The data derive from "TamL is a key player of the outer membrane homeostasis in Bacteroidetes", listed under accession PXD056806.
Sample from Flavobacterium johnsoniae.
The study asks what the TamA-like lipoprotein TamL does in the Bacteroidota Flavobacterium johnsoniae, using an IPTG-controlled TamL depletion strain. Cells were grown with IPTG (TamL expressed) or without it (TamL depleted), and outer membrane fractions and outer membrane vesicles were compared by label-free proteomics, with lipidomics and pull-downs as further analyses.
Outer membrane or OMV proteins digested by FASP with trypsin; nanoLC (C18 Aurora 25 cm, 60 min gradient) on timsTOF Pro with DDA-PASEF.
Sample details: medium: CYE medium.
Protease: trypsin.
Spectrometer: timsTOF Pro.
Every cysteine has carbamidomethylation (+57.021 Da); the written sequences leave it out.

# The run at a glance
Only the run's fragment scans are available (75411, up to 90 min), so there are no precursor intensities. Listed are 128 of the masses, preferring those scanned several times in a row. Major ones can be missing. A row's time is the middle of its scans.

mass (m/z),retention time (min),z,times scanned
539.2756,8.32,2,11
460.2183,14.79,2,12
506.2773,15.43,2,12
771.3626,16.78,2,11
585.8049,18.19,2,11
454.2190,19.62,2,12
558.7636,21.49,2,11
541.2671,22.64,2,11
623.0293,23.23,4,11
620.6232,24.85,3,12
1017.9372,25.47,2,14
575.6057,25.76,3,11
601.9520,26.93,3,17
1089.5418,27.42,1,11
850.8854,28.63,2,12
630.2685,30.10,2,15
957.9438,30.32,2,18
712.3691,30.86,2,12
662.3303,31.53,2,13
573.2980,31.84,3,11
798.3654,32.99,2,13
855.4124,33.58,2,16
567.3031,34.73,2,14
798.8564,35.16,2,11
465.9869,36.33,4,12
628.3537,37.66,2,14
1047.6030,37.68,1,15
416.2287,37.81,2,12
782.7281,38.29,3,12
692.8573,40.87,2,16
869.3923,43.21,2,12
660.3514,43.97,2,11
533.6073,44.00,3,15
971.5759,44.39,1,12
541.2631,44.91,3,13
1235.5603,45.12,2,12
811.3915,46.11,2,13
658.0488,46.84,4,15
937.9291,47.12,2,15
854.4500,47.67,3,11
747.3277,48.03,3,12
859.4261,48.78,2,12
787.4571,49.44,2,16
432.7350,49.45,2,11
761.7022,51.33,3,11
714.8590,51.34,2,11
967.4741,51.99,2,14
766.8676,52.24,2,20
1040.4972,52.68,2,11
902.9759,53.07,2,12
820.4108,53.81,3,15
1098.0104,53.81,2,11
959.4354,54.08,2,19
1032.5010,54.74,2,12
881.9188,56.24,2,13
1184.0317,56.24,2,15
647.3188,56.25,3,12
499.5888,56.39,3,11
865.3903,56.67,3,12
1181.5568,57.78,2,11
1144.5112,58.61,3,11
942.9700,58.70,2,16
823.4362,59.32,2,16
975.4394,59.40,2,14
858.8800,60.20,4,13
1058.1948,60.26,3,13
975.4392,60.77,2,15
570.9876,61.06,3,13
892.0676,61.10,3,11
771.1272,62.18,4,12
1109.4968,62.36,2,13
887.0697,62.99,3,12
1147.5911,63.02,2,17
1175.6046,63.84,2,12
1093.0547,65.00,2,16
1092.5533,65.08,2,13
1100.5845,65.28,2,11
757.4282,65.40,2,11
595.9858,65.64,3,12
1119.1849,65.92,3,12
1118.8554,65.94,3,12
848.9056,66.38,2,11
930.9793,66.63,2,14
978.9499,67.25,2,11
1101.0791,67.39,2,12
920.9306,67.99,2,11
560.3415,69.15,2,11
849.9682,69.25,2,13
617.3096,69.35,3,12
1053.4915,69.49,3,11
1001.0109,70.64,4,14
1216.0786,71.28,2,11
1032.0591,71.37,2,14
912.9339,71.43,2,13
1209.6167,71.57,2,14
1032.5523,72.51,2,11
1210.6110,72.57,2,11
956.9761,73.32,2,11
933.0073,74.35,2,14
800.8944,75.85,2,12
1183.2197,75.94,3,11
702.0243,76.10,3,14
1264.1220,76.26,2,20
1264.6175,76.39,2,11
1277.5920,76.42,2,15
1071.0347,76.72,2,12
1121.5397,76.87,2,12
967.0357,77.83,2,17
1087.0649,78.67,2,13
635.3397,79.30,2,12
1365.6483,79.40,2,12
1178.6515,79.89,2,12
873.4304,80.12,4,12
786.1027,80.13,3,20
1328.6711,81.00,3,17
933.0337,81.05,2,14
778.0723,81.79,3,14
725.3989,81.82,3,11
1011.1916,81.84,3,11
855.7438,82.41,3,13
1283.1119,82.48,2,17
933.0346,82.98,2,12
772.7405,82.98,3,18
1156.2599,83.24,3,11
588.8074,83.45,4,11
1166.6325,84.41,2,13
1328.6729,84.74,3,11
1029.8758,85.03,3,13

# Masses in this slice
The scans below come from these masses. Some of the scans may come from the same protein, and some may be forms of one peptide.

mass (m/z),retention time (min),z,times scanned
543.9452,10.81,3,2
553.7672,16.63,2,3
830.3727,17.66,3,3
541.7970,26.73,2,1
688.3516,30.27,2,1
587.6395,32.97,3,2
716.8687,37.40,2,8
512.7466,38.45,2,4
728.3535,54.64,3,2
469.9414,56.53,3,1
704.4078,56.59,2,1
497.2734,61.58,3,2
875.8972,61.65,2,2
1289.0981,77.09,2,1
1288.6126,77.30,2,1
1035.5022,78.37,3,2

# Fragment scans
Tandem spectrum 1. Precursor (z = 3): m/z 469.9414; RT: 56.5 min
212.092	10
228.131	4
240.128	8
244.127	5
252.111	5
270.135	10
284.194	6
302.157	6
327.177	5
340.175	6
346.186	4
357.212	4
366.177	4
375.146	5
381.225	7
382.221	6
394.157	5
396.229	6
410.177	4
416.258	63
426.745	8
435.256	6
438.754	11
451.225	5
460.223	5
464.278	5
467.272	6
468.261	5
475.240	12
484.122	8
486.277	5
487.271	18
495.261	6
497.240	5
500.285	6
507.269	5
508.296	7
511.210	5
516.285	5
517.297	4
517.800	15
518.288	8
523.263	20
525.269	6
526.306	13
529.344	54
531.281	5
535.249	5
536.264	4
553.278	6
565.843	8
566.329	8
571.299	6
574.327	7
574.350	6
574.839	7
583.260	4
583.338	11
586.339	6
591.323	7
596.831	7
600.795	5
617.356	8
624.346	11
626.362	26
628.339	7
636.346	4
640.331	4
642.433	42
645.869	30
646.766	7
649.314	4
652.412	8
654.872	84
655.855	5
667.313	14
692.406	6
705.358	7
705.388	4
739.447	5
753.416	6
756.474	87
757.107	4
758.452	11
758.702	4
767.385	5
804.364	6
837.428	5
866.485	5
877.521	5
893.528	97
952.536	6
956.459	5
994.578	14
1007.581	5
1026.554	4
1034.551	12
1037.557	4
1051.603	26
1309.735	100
Ranked matches:
1. VGSLGTHNLLGLAR (0.99)
Protein: UDP-glucuronate decarboxylase (Fjoh_1037, A5FL45)
What each peak is:
mz,ion
244.127,b3
252.111,HN internal
357.212,b4
396.229,b5-H2O
410.177,GTHN internal
416.258,y4
438.754,y8-NH3 2+
516.285,b11-H2O 2+
517.297,y10-H2O 2+
517.800,y10-NH3 2+
526.306,y10 2+
529.344,y5
574.327,y11-NH3 2+
617.356,b13 2+
626.362,y12 2+
642.433,y6
645.869,y13-H2O 2+
654.872,y13 2+
739.447,y7-NH3
756.474,y7
893.528,y8
994.578,y9
1051.603,y10

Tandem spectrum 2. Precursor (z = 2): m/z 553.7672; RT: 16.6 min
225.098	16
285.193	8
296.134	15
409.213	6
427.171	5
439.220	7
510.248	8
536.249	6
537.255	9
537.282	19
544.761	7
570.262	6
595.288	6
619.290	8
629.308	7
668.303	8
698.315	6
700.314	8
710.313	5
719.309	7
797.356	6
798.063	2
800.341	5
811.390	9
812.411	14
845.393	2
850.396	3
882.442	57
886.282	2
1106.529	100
Ranked matches:
1. SHAIQMEYK (0.99)
Protein: Elongation factor 4 (lepA, A5FLU8)
What each peak is:
mz,ion
225.098,b2
296.134,b3
409.213,b4
439.220,y3
510.248,y8 2+
537.282,b5
544.761,parent-H2O 2+
570.262,y4
698.315,y5
797.356,b7
811.390,y6
882.442,y7
1106.529,parent

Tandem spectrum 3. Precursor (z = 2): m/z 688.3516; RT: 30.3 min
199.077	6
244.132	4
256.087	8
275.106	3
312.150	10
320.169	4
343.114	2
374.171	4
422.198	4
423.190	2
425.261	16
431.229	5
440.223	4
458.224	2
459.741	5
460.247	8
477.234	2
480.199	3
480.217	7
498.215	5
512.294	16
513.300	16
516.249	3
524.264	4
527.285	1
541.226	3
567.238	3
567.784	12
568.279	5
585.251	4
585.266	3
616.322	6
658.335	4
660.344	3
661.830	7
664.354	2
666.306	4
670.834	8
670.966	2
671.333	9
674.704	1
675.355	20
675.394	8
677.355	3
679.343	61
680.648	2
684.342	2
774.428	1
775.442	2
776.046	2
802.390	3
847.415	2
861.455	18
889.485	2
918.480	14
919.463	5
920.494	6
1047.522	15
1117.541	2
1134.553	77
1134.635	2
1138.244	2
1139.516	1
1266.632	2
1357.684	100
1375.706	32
Ranked matches:
1. QISEGSVYSHIR (0.99)
Protein: Bacteroides conjugative transposon transposase TnpA-like protein (Fjoh_3593, A5FDV8)
What each peak is:
mz,ion
312.150,b3-NH3
425.261,y3
431.229,y7 2+
458.224,b4
459.741,y8 2+
498.215,b5-NH3
512.294,y4
524.264,y9 2+
567.784,y10 2+
585.251,b6-NH3
658.335,y5-NH3
675.355,y5
679.343,parent-H2O 2+
774.428,y6
861.455,y7
918.480,y8
1047.522,y9
1117.541,y10-NH3
1134.553,y10

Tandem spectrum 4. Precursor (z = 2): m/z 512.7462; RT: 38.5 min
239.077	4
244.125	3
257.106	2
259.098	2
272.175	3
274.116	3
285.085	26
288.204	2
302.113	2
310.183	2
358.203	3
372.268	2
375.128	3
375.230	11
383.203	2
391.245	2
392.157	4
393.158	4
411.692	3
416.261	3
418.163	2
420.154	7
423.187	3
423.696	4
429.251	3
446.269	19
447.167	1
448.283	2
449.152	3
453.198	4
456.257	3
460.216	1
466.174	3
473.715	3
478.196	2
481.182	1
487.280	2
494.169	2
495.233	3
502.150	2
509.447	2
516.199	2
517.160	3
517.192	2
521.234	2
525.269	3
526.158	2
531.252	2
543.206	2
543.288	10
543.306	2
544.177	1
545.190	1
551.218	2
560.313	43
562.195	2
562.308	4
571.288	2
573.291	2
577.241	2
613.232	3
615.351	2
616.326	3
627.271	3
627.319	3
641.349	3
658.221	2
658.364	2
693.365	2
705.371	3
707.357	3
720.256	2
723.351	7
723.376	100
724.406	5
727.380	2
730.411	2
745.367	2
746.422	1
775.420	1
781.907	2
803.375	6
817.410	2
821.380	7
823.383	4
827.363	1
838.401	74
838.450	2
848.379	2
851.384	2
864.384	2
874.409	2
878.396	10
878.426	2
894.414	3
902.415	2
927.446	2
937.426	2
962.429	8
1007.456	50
Ranked matches:
1. WDYNASIR (0.99)
Protein: TonB-dependent receptor (Fjoh_0091, A5FNU5)
What each peak is:
mz,ion
274.116,a2
288.204,y2
302.113,b2
358.203,y3-NH3
375.230,y3
446.269,y4
447.167,b3-H2O
543.288,y5-NH3
560.313,y5
562.195,b4-NH3
705.371,y6-H2O
720.256,b6-NH3
723.376,y6
821.380,y7-NH3
838.401,y7

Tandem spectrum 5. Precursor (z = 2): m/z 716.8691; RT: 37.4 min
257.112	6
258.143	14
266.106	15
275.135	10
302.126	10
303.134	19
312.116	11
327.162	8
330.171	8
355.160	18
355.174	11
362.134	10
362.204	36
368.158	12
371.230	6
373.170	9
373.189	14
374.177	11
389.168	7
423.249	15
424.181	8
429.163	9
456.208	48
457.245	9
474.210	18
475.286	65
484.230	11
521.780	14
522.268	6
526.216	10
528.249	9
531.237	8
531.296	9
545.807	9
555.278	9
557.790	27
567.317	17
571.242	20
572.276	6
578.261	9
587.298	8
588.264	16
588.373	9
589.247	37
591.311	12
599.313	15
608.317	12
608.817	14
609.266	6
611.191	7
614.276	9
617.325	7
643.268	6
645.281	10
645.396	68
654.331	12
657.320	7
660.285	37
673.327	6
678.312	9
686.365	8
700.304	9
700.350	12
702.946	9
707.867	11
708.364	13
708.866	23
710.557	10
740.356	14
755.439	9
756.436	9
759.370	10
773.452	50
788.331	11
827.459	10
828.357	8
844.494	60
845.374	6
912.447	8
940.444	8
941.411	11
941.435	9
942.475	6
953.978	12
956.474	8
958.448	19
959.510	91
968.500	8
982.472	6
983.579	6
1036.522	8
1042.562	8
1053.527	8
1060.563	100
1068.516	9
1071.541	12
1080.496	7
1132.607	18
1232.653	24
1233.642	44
Ranked matches:
1. AETATDAQGLLSQK (0.99)
Protein: GldL (gldL, Q5EGM4)
What each peak is:
mz,ion
258.143,y2-NH3
355.160,b4-H2O
362.204,y3
371.230,GLLS internal
373.170,b4
389.168,TATD internal
456.208,b5-H2O
475.286,y4
521.780,y10-H2O 2+
522.268,y10-NH3 2+
557.790,y11-NH3 2+
571.242,b6-H2O
588.373,y5
589.247,b6
608.317,y12-NH3 2+
608.817,y12-NH3 2+ M+1
645.396,y6
660.285,b7
707.867,parent-H2O 2+
708.364,parent-NH3 2+
755.439,y7-H2O
756.436,y7-NH3
773.452,y7
788.331,b8
827.459,y8-NH3
844.494,y8
845.374,b9
940.444,b10-H2O
941.411,b10-NH3
942.475,y9-NH3
958.448,b10
959.510,y9
1042.562,y10-H2O
1053.527,b11-H2O
1060.563,y10
1071.541,b11
1232.653,y12

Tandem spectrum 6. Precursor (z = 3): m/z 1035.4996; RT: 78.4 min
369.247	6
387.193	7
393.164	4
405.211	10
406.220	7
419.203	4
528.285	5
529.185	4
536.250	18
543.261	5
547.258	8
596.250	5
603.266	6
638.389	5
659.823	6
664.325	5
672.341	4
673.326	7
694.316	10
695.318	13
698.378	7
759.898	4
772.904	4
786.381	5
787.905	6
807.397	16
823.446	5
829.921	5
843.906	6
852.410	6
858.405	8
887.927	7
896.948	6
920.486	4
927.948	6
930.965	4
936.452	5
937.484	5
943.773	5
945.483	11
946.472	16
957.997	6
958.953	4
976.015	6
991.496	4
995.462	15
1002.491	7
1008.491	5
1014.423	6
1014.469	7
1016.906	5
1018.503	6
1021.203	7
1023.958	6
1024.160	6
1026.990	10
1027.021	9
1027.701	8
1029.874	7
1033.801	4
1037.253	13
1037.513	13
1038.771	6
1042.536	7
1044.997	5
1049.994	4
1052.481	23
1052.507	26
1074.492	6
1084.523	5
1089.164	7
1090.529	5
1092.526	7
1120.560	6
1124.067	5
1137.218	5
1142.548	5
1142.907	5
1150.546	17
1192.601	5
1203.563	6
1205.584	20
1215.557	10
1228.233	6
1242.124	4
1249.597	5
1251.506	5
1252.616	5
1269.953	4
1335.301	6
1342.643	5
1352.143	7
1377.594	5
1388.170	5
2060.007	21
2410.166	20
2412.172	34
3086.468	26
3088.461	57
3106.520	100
Ranked matches:
1. LKEQMASMTANIASLNSVYGGMLSAMSNKG (0.90)
Protein: GldL (gldL, Q5EGM4)
What each peak is:
mz,ion
387.193,y4-H2O
405.211,y4
536.250,y5
659.823,b12 2+
694.316,y7
807.397,y8
843.906,b16-NH3 2+
852.410,b16 2+
858.405,y17 2+
945.483,b18 2+
995.462,y10
1002.491,b9-H2O
1018.503,b19-NH3 2+
1027.021,b19 2+
1052.481,y11
1074.492,b10-NH3
1084.523,y22-H2O 2+
1150.546,y23-NH3 2+
1205.584,b11
1215.557,y12
1249.597,b24 2+

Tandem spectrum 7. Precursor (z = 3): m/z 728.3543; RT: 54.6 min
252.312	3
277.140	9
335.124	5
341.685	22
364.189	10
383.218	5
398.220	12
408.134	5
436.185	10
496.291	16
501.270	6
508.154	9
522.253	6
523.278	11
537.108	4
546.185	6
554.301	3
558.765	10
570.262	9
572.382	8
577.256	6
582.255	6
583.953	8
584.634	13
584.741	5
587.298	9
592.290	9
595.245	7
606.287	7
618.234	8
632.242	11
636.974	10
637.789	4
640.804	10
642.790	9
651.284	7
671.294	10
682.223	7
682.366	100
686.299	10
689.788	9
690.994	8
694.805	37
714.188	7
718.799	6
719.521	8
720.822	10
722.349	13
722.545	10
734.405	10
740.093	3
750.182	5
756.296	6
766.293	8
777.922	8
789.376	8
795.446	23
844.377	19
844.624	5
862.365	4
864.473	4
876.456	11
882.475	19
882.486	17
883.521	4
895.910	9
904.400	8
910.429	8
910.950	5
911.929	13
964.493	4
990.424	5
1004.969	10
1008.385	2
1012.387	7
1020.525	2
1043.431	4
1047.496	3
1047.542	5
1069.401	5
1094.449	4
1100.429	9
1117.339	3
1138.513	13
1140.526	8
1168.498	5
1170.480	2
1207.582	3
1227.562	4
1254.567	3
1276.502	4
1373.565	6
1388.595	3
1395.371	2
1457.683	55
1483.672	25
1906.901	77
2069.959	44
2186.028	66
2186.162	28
Ranked matches:
1. LYSLEKEDCYSIGEIAHR (0.99)
Protein: Bacteroides conjugative transposon transposase TnpA-like protein (Fjoh_3593, A5FDV8)
What each peak is:
mz,ion
341.685,y6 2+
364.189,b3
383.218,y3
398.220,y7 2+
496.291,y4
523.278,y9 2+
651.284,b10 2+
682.366,y6
686.299,b11-NH3 2+
694.805,b11 2+
722.349,parent-H2O 3+
734.405,b6
789.376,y13 2+
795.446,y7
844.377,b14 2+
864.473,y8-H2O
882.475,y8
910.429,y15 2+
1004.969,b17 2+
1138.513,b9
1388.595,b11
1483.672,b12-H2O
1906.901,y16
2069.959,y17

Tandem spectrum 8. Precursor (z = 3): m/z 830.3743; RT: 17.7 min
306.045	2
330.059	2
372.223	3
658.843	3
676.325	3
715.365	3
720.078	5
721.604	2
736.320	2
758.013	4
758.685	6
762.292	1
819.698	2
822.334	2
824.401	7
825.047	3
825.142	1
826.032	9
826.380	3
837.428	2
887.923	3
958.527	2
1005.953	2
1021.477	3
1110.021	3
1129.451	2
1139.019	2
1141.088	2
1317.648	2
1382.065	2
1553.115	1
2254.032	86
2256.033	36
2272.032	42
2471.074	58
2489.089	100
Ranked matches: unknown

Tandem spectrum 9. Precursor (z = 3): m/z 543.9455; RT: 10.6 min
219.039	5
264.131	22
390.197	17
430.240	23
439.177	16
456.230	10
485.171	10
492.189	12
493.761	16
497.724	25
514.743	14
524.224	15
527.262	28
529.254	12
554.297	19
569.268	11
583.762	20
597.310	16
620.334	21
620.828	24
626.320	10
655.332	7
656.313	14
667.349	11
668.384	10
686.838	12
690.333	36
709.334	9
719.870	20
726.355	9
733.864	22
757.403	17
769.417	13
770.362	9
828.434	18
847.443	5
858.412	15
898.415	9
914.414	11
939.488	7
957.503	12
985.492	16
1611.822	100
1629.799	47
Ranked matches:
1. EKKEEIFAQHGDAK (0.90)
Protein: Small ribosomal subunit protein uS15 (rpsO, A5FJZ2)
What each peak is:
mz,ion
264.131,y5 2+
390.197,y4
493.761,y9 2+
527.262,y5
620.828,b10 2+
626.320,b5-H2O
686.838,y12 2+
709.334,y7-NH3
726.355,y7
757.403,b6
957.503,b8-H2O

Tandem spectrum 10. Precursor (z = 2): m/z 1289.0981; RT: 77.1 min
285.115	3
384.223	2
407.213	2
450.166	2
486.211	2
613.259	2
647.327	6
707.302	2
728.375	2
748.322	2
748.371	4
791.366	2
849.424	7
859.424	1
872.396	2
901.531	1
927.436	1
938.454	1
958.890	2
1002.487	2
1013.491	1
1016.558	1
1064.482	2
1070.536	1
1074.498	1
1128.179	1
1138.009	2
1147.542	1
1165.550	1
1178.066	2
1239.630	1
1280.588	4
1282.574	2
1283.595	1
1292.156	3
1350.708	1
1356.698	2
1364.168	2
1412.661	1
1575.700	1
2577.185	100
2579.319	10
Ranked matches:
1. LSSYFQYLYN[Deamidated]GEVYTTPFNNR (0.85)
Protein: TonB-dependent receptor (Fjoh_0091, A5FNU5)
What each peak is:
mz,ion
647.327,y5
748.371,y6
849.424,y7
872.396,b7-NH3
1002.487,b8
1147.542,b9-H2O
1165.550,b9
1280.588,b10
1412.661,y12
1575.700,y13
2577.185,parent

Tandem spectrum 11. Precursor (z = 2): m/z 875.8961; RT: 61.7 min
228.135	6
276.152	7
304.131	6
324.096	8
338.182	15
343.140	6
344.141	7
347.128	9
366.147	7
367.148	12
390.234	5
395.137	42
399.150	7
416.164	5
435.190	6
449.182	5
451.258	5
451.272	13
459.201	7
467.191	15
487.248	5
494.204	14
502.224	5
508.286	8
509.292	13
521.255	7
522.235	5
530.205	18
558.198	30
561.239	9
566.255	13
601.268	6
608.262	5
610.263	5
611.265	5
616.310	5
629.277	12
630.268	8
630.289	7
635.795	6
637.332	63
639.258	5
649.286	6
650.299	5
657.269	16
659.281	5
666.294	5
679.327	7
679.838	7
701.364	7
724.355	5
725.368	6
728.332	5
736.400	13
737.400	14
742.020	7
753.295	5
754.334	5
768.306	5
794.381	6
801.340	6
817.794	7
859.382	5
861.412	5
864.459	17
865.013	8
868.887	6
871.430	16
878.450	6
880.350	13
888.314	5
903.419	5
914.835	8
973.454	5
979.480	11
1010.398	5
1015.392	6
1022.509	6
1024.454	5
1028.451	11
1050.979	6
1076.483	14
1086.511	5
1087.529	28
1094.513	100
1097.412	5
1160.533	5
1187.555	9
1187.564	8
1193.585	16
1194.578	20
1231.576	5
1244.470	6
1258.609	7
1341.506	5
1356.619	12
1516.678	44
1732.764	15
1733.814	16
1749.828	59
Ranked matches:
1. SFCYVDDQVEGIYR (0.99)
Protein: UDP-glucuronate decarboxylase (Fjoh_1037, A5FL45)
What each peak is:
mz,ion
338.182,y2
367.148,a3
395.137,b3
451.272,y3
508.286,y4
530.205,a4
558.198,b4
629.277,a5
637.332,y5
639.258,b5-H2O
657.269,b5
736.400,y6
864.459,y7
979.480,y8
1015.392,b8
1076.483,y9-H2O
1094.513,y9
1097.412,b9-NH3
1193.585,y10
1516.678,y12

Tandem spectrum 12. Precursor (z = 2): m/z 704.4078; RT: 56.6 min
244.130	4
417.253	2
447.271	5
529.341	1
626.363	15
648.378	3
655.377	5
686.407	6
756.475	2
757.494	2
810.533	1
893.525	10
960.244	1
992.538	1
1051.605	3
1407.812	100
The same neutral mass as scan 1, at another charge and at about the same time. The peaks in common include that scan's b3, y5, y7, y8, y10 and y12 2+.
Ranked matches:
1. VGSLGTHNLLGLAR (0.99)
Protein: UDP-glucuronate decarboxylase (Fjoh_1037, A5FL45)
What each peak is:
mz,ion
244.130,b3
447.271,y8 2+
529.341,y5
626.363,y12 2+
756.475,y7
893.525,y8
1051.605,y10
1407.812,parent

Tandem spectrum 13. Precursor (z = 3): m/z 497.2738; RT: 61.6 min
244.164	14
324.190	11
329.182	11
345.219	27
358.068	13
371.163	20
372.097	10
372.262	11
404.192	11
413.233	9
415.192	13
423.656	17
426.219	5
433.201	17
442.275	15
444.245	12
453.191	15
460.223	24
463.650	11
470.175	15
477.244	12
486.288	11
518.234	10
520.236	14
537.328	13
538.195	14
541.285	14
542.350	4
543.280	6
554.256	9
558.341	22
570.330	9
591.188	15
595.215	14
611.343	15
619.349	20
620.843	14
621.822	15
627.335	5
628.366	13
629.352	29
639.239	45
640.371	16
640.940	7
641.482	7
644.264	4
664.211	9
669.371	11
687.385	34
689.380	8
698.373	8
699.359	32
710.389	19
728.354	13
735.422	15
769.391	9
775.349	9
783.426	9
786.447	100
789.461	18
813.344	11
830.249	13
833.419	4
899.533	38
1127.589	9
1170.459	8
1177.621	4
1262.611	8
Ranked matches:
1. AYGAEVLVEWKPK (0.99)
Protein: TonB-dependent receptor (Fjoh_0091, A5FNU5)
What each peak is:
mz,ion
244.164,y2
372.262,y3
558.341,y4
619.349,y11-H2O 2+
628.366,y11 2+
669.371,y5-H2O
687.385,y5
786.447,y6
899.533,y7

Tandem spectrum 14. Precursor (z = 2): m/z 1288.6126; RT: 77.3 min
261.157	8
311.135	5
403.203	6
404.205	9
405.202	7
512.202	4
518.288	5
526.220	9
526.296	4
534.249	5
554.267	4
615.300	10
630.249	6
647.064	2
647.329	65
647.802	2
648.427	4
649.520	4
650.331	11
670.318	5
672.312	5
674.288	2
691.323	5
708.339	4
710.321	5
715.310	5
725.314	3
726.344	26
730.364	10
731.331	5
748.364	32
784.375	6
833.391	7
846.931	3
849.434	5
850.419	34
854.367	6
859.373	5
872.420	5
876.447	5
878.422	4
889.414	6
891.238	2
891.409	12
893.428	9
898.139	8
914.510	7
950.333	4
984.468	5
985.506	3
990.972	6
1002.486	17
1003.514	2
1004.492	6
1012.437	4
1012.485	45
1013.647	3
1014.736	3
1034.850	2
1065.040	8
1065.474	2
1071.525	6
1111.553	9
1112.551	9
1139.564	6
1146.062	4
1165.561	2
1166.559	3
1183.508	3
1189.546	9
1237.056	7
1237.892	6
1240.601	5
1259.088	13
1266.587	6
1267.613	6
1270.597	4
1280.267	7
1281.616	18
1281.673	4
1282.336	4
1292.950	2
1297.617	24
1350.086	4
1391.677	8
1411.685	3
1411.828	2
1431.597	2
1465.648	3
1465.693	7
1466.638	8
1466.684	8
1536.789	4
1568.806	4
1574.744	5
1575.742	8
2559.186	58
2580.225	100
Against scan 10, the neutral mass is about 0.97 Da lighter. The peaks in common include scan 10's b8, b9, y5, y6 and y7. Moved by the same mass: scan 10's y12 to 1411.685, y13 to 1574.744.
Ranked matches:
1. LSSYFQYLYNGEVYTTPFNNR (0.99)
Protein: TonB-dependent receptor (Fjoh_0091, A5FNU5)
What each peak is:
mz,ion
403.203,y3
647.329,y5
708.339,b6-H2O
726.344,b6
730.364,y6-H2O
748.364,y6
849.434,y7
889.414,b7
984.468,b8-H2O
1002.486,b8
1012.485,y8
1111.553,y9
1112.551,y9 M+1
1165.561,b9
1240.601,y10
1297.617,y11
1411.685,y12
1465.648,b12
1574.744,y13
1575.742,y13 M+1

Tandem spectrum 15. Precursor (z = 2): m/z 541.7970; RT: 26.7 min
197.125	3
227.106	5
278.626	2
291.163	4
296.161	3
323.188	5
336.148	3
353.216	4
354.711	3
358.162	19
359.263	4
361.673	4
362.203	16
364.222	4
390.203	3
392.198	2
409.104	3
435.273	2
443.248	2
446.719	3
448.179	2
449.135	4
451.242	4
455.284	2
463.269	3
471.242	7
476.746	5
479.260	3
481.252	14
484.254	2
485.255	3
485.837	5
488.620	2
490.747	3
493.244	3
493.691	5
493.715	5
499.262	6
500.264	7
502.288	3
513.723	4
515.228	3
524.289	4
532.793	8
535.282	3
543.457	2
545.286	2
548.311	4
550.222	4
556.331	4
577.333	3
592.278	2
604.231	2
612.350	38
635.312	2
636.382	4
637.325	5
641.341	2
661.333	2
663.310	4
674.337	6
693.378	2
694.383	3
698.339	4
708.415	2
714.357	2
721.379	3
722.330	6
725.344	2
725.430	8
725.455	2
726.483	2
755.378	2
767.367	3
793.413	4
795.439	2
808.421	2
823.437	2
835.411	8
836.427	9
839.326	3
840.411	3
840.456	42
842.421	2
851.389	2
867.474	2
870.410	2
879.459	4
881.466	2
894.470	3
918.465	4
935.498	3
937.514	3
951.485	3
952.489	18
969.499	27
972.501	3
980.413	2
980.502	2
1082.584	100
Ranked matches:
1. LEDIIHASGK (0.99)
Protein: Elongation factor 4 (lepA, A5FLU8)
What each peak is:
mz,ion
291.163,y3
354.711,y7-NH3 2+
358.162,b3
362.203,y4
435.273,IIHA internal
443.248,a4
471.242,b4
476.746,y9-NH3 2+
479.260,DIIH internal
481.252,y5-H2O
485.255,y9 2+
499.262,y5
532.793,parent-H2O 2+
612.350,y6
708.415,y7-NH3
721.379,b6
725.430,y7
823.437,y8-NH3
840.456,y8
879.459,b8
918.465,b9-H2O
951.485,y9-H2O
952.489,y9-NH3
969.499,y9
1082.584,parent

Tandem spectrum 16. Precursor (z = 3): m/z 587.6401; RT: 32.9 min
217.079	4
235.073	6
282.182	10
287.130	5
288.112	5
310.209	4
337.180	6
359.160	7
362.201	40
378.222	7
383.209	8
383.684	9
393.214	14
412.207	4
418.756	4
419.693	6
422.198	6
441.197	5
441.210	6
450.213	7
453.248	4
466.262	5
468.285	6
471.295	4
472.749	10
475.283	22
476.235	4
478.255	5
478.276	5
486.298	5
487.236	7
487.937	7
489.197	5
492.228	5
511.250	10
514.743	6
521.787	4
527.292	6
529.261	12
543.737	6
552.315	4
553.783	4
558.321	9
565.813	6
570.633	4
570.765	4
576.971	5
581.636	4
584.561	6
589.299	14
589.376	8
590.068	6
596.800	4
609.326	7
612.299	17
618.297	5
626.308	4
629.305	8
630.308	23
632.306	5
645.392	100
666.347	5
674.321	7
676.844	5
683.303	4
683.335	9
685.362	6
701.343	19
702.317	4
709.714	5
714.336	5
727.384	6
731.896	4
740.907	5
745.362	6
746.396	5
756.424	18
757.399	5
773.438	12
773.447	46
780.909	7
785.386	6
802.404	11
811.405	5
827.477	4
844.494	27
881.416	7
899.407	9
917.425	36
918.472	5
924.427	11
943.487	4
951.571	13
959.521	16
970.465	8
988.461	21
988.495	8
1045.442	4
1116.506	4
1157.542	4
Compared with scan 5, the neutral mass is about 328.17 Da heavier. The peaks in common include scan 5's y3, y4, y6, y7, y8 and y9. Moved by the same mass: that scan's b4 to 701.343 (b7 here), b6 to 917.425 (b9 here), b7 to 988.461 (b10 here), b8 to 1116.506 (b11 here).
Ranked matches:
1. EAKAETATDAQGLLSQK (0.99)
Protein: GldL (gldL, Q5EGM4)
What each peak is:
mz,ion
217.079,TD internal
362.201,y3
378.222,y7-H2O 2+
450.213,b9-H2O 2+
475.283,y4
511.250,b5-H2O
521.787,y10-H2O 2+
529.261,b5
581.636,parent-H2O 3+
612.299,b6-H2O
630.308,b6
645.392,y6
683.335,b7-H2O
701.343,b7
756.424,y7-NH3
773.447,y7
780.909,y15 2+
802.404,b8
827.477,y8-NH3
844.494,y8
899.407,b9-H2O
917.425,b9
959.521,y9
970.465,b10-H2O
988.461,b10
1116.506,b11

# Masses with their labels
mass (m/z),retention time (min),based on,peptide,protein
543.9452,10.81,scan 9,EKKEEIFAQHGDAK,rpsO
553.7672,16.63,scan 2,SHAIQMEYK,lepA
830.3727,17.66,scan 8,unassigned,-
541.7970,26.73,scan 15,LEDIIHASGK,lepA
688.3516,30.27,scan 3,QISEGSVYSHIR,Bacteroides conjugative transposon transposase TnpA-like protein (A5FDV8)
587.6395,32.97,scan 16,EAKAETATDAQGLLSQK,gldL
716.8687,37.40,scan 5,AETATDAQGLLSQK,gldL
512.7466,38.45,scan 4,WDYNASIR,TonB-dependent receptor (A5FNU5)
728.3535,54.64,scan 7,LYSLEKEDCYSIGEIAHR,Bacteroides conjugative transposon transposase TnpA-like protein (A5FDV8)
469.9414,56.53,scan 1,VGSLGTHNLLGLAR,UDP-glucuronate decarboxylase (A5FL45)
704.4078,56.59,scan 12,VGSLGTHNLLGLAR,UDP-glucuronate decarboxylase (A5FL45)
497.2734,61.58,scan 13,AYGAEVLVEWKPK,TonB-dependent receptor (A5FNU5)
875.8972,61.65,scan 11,SFCYVDDQVEGIYR,UDP-glucuronate decarboxylase (A5FL45)
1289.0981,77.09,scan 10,LSSYFQYLYN[Deamidated]GEVYTTPFNNR,TonB-dependent receptor (A5FNU5)
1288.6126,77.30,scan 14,LSSYFQYLYNGEVYTTPFNNR,TonB-dependent receptor (A5FNU5)
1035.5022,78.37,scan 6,LKEQMASMTANIASLNSVYGGMLSAMSNKG,gldL

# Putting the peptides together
- Scans 1, 11 and 12: 2 peptides of UDP-glucuronate decarboxylase (Fjoh_1037, A5FL45). These scans cover residues 93-106 and 213-226 of its 327 residues.
- Scans 2 and 15: 2 peptides of Elongation factor 4 (lepA, A5FLU8). These scans cover residues 56-64 and 154-163 of its 598 residues.
- Scans 3 and 7: 2 peptides of Bacteroides conjugative transposon transposase TnpA-like protein (Fjoh_3593, A5FDV8). These scans cover residues 124-141 and 143-154 of its 184 residues.
- Scans 4, 10, 13 and 14: 3 peptides of TonB-dependent receptor (Fjoh_0091, A5FNU5). These scans cover residues 349-356, 465-477 and 528-548 of its 607 residues.
- Scans 5, 6 and 16: 3 peptides of GldL (gldL, Q5EGM4). These scans cover residues 83-99 and 186-215 of its 215 residues.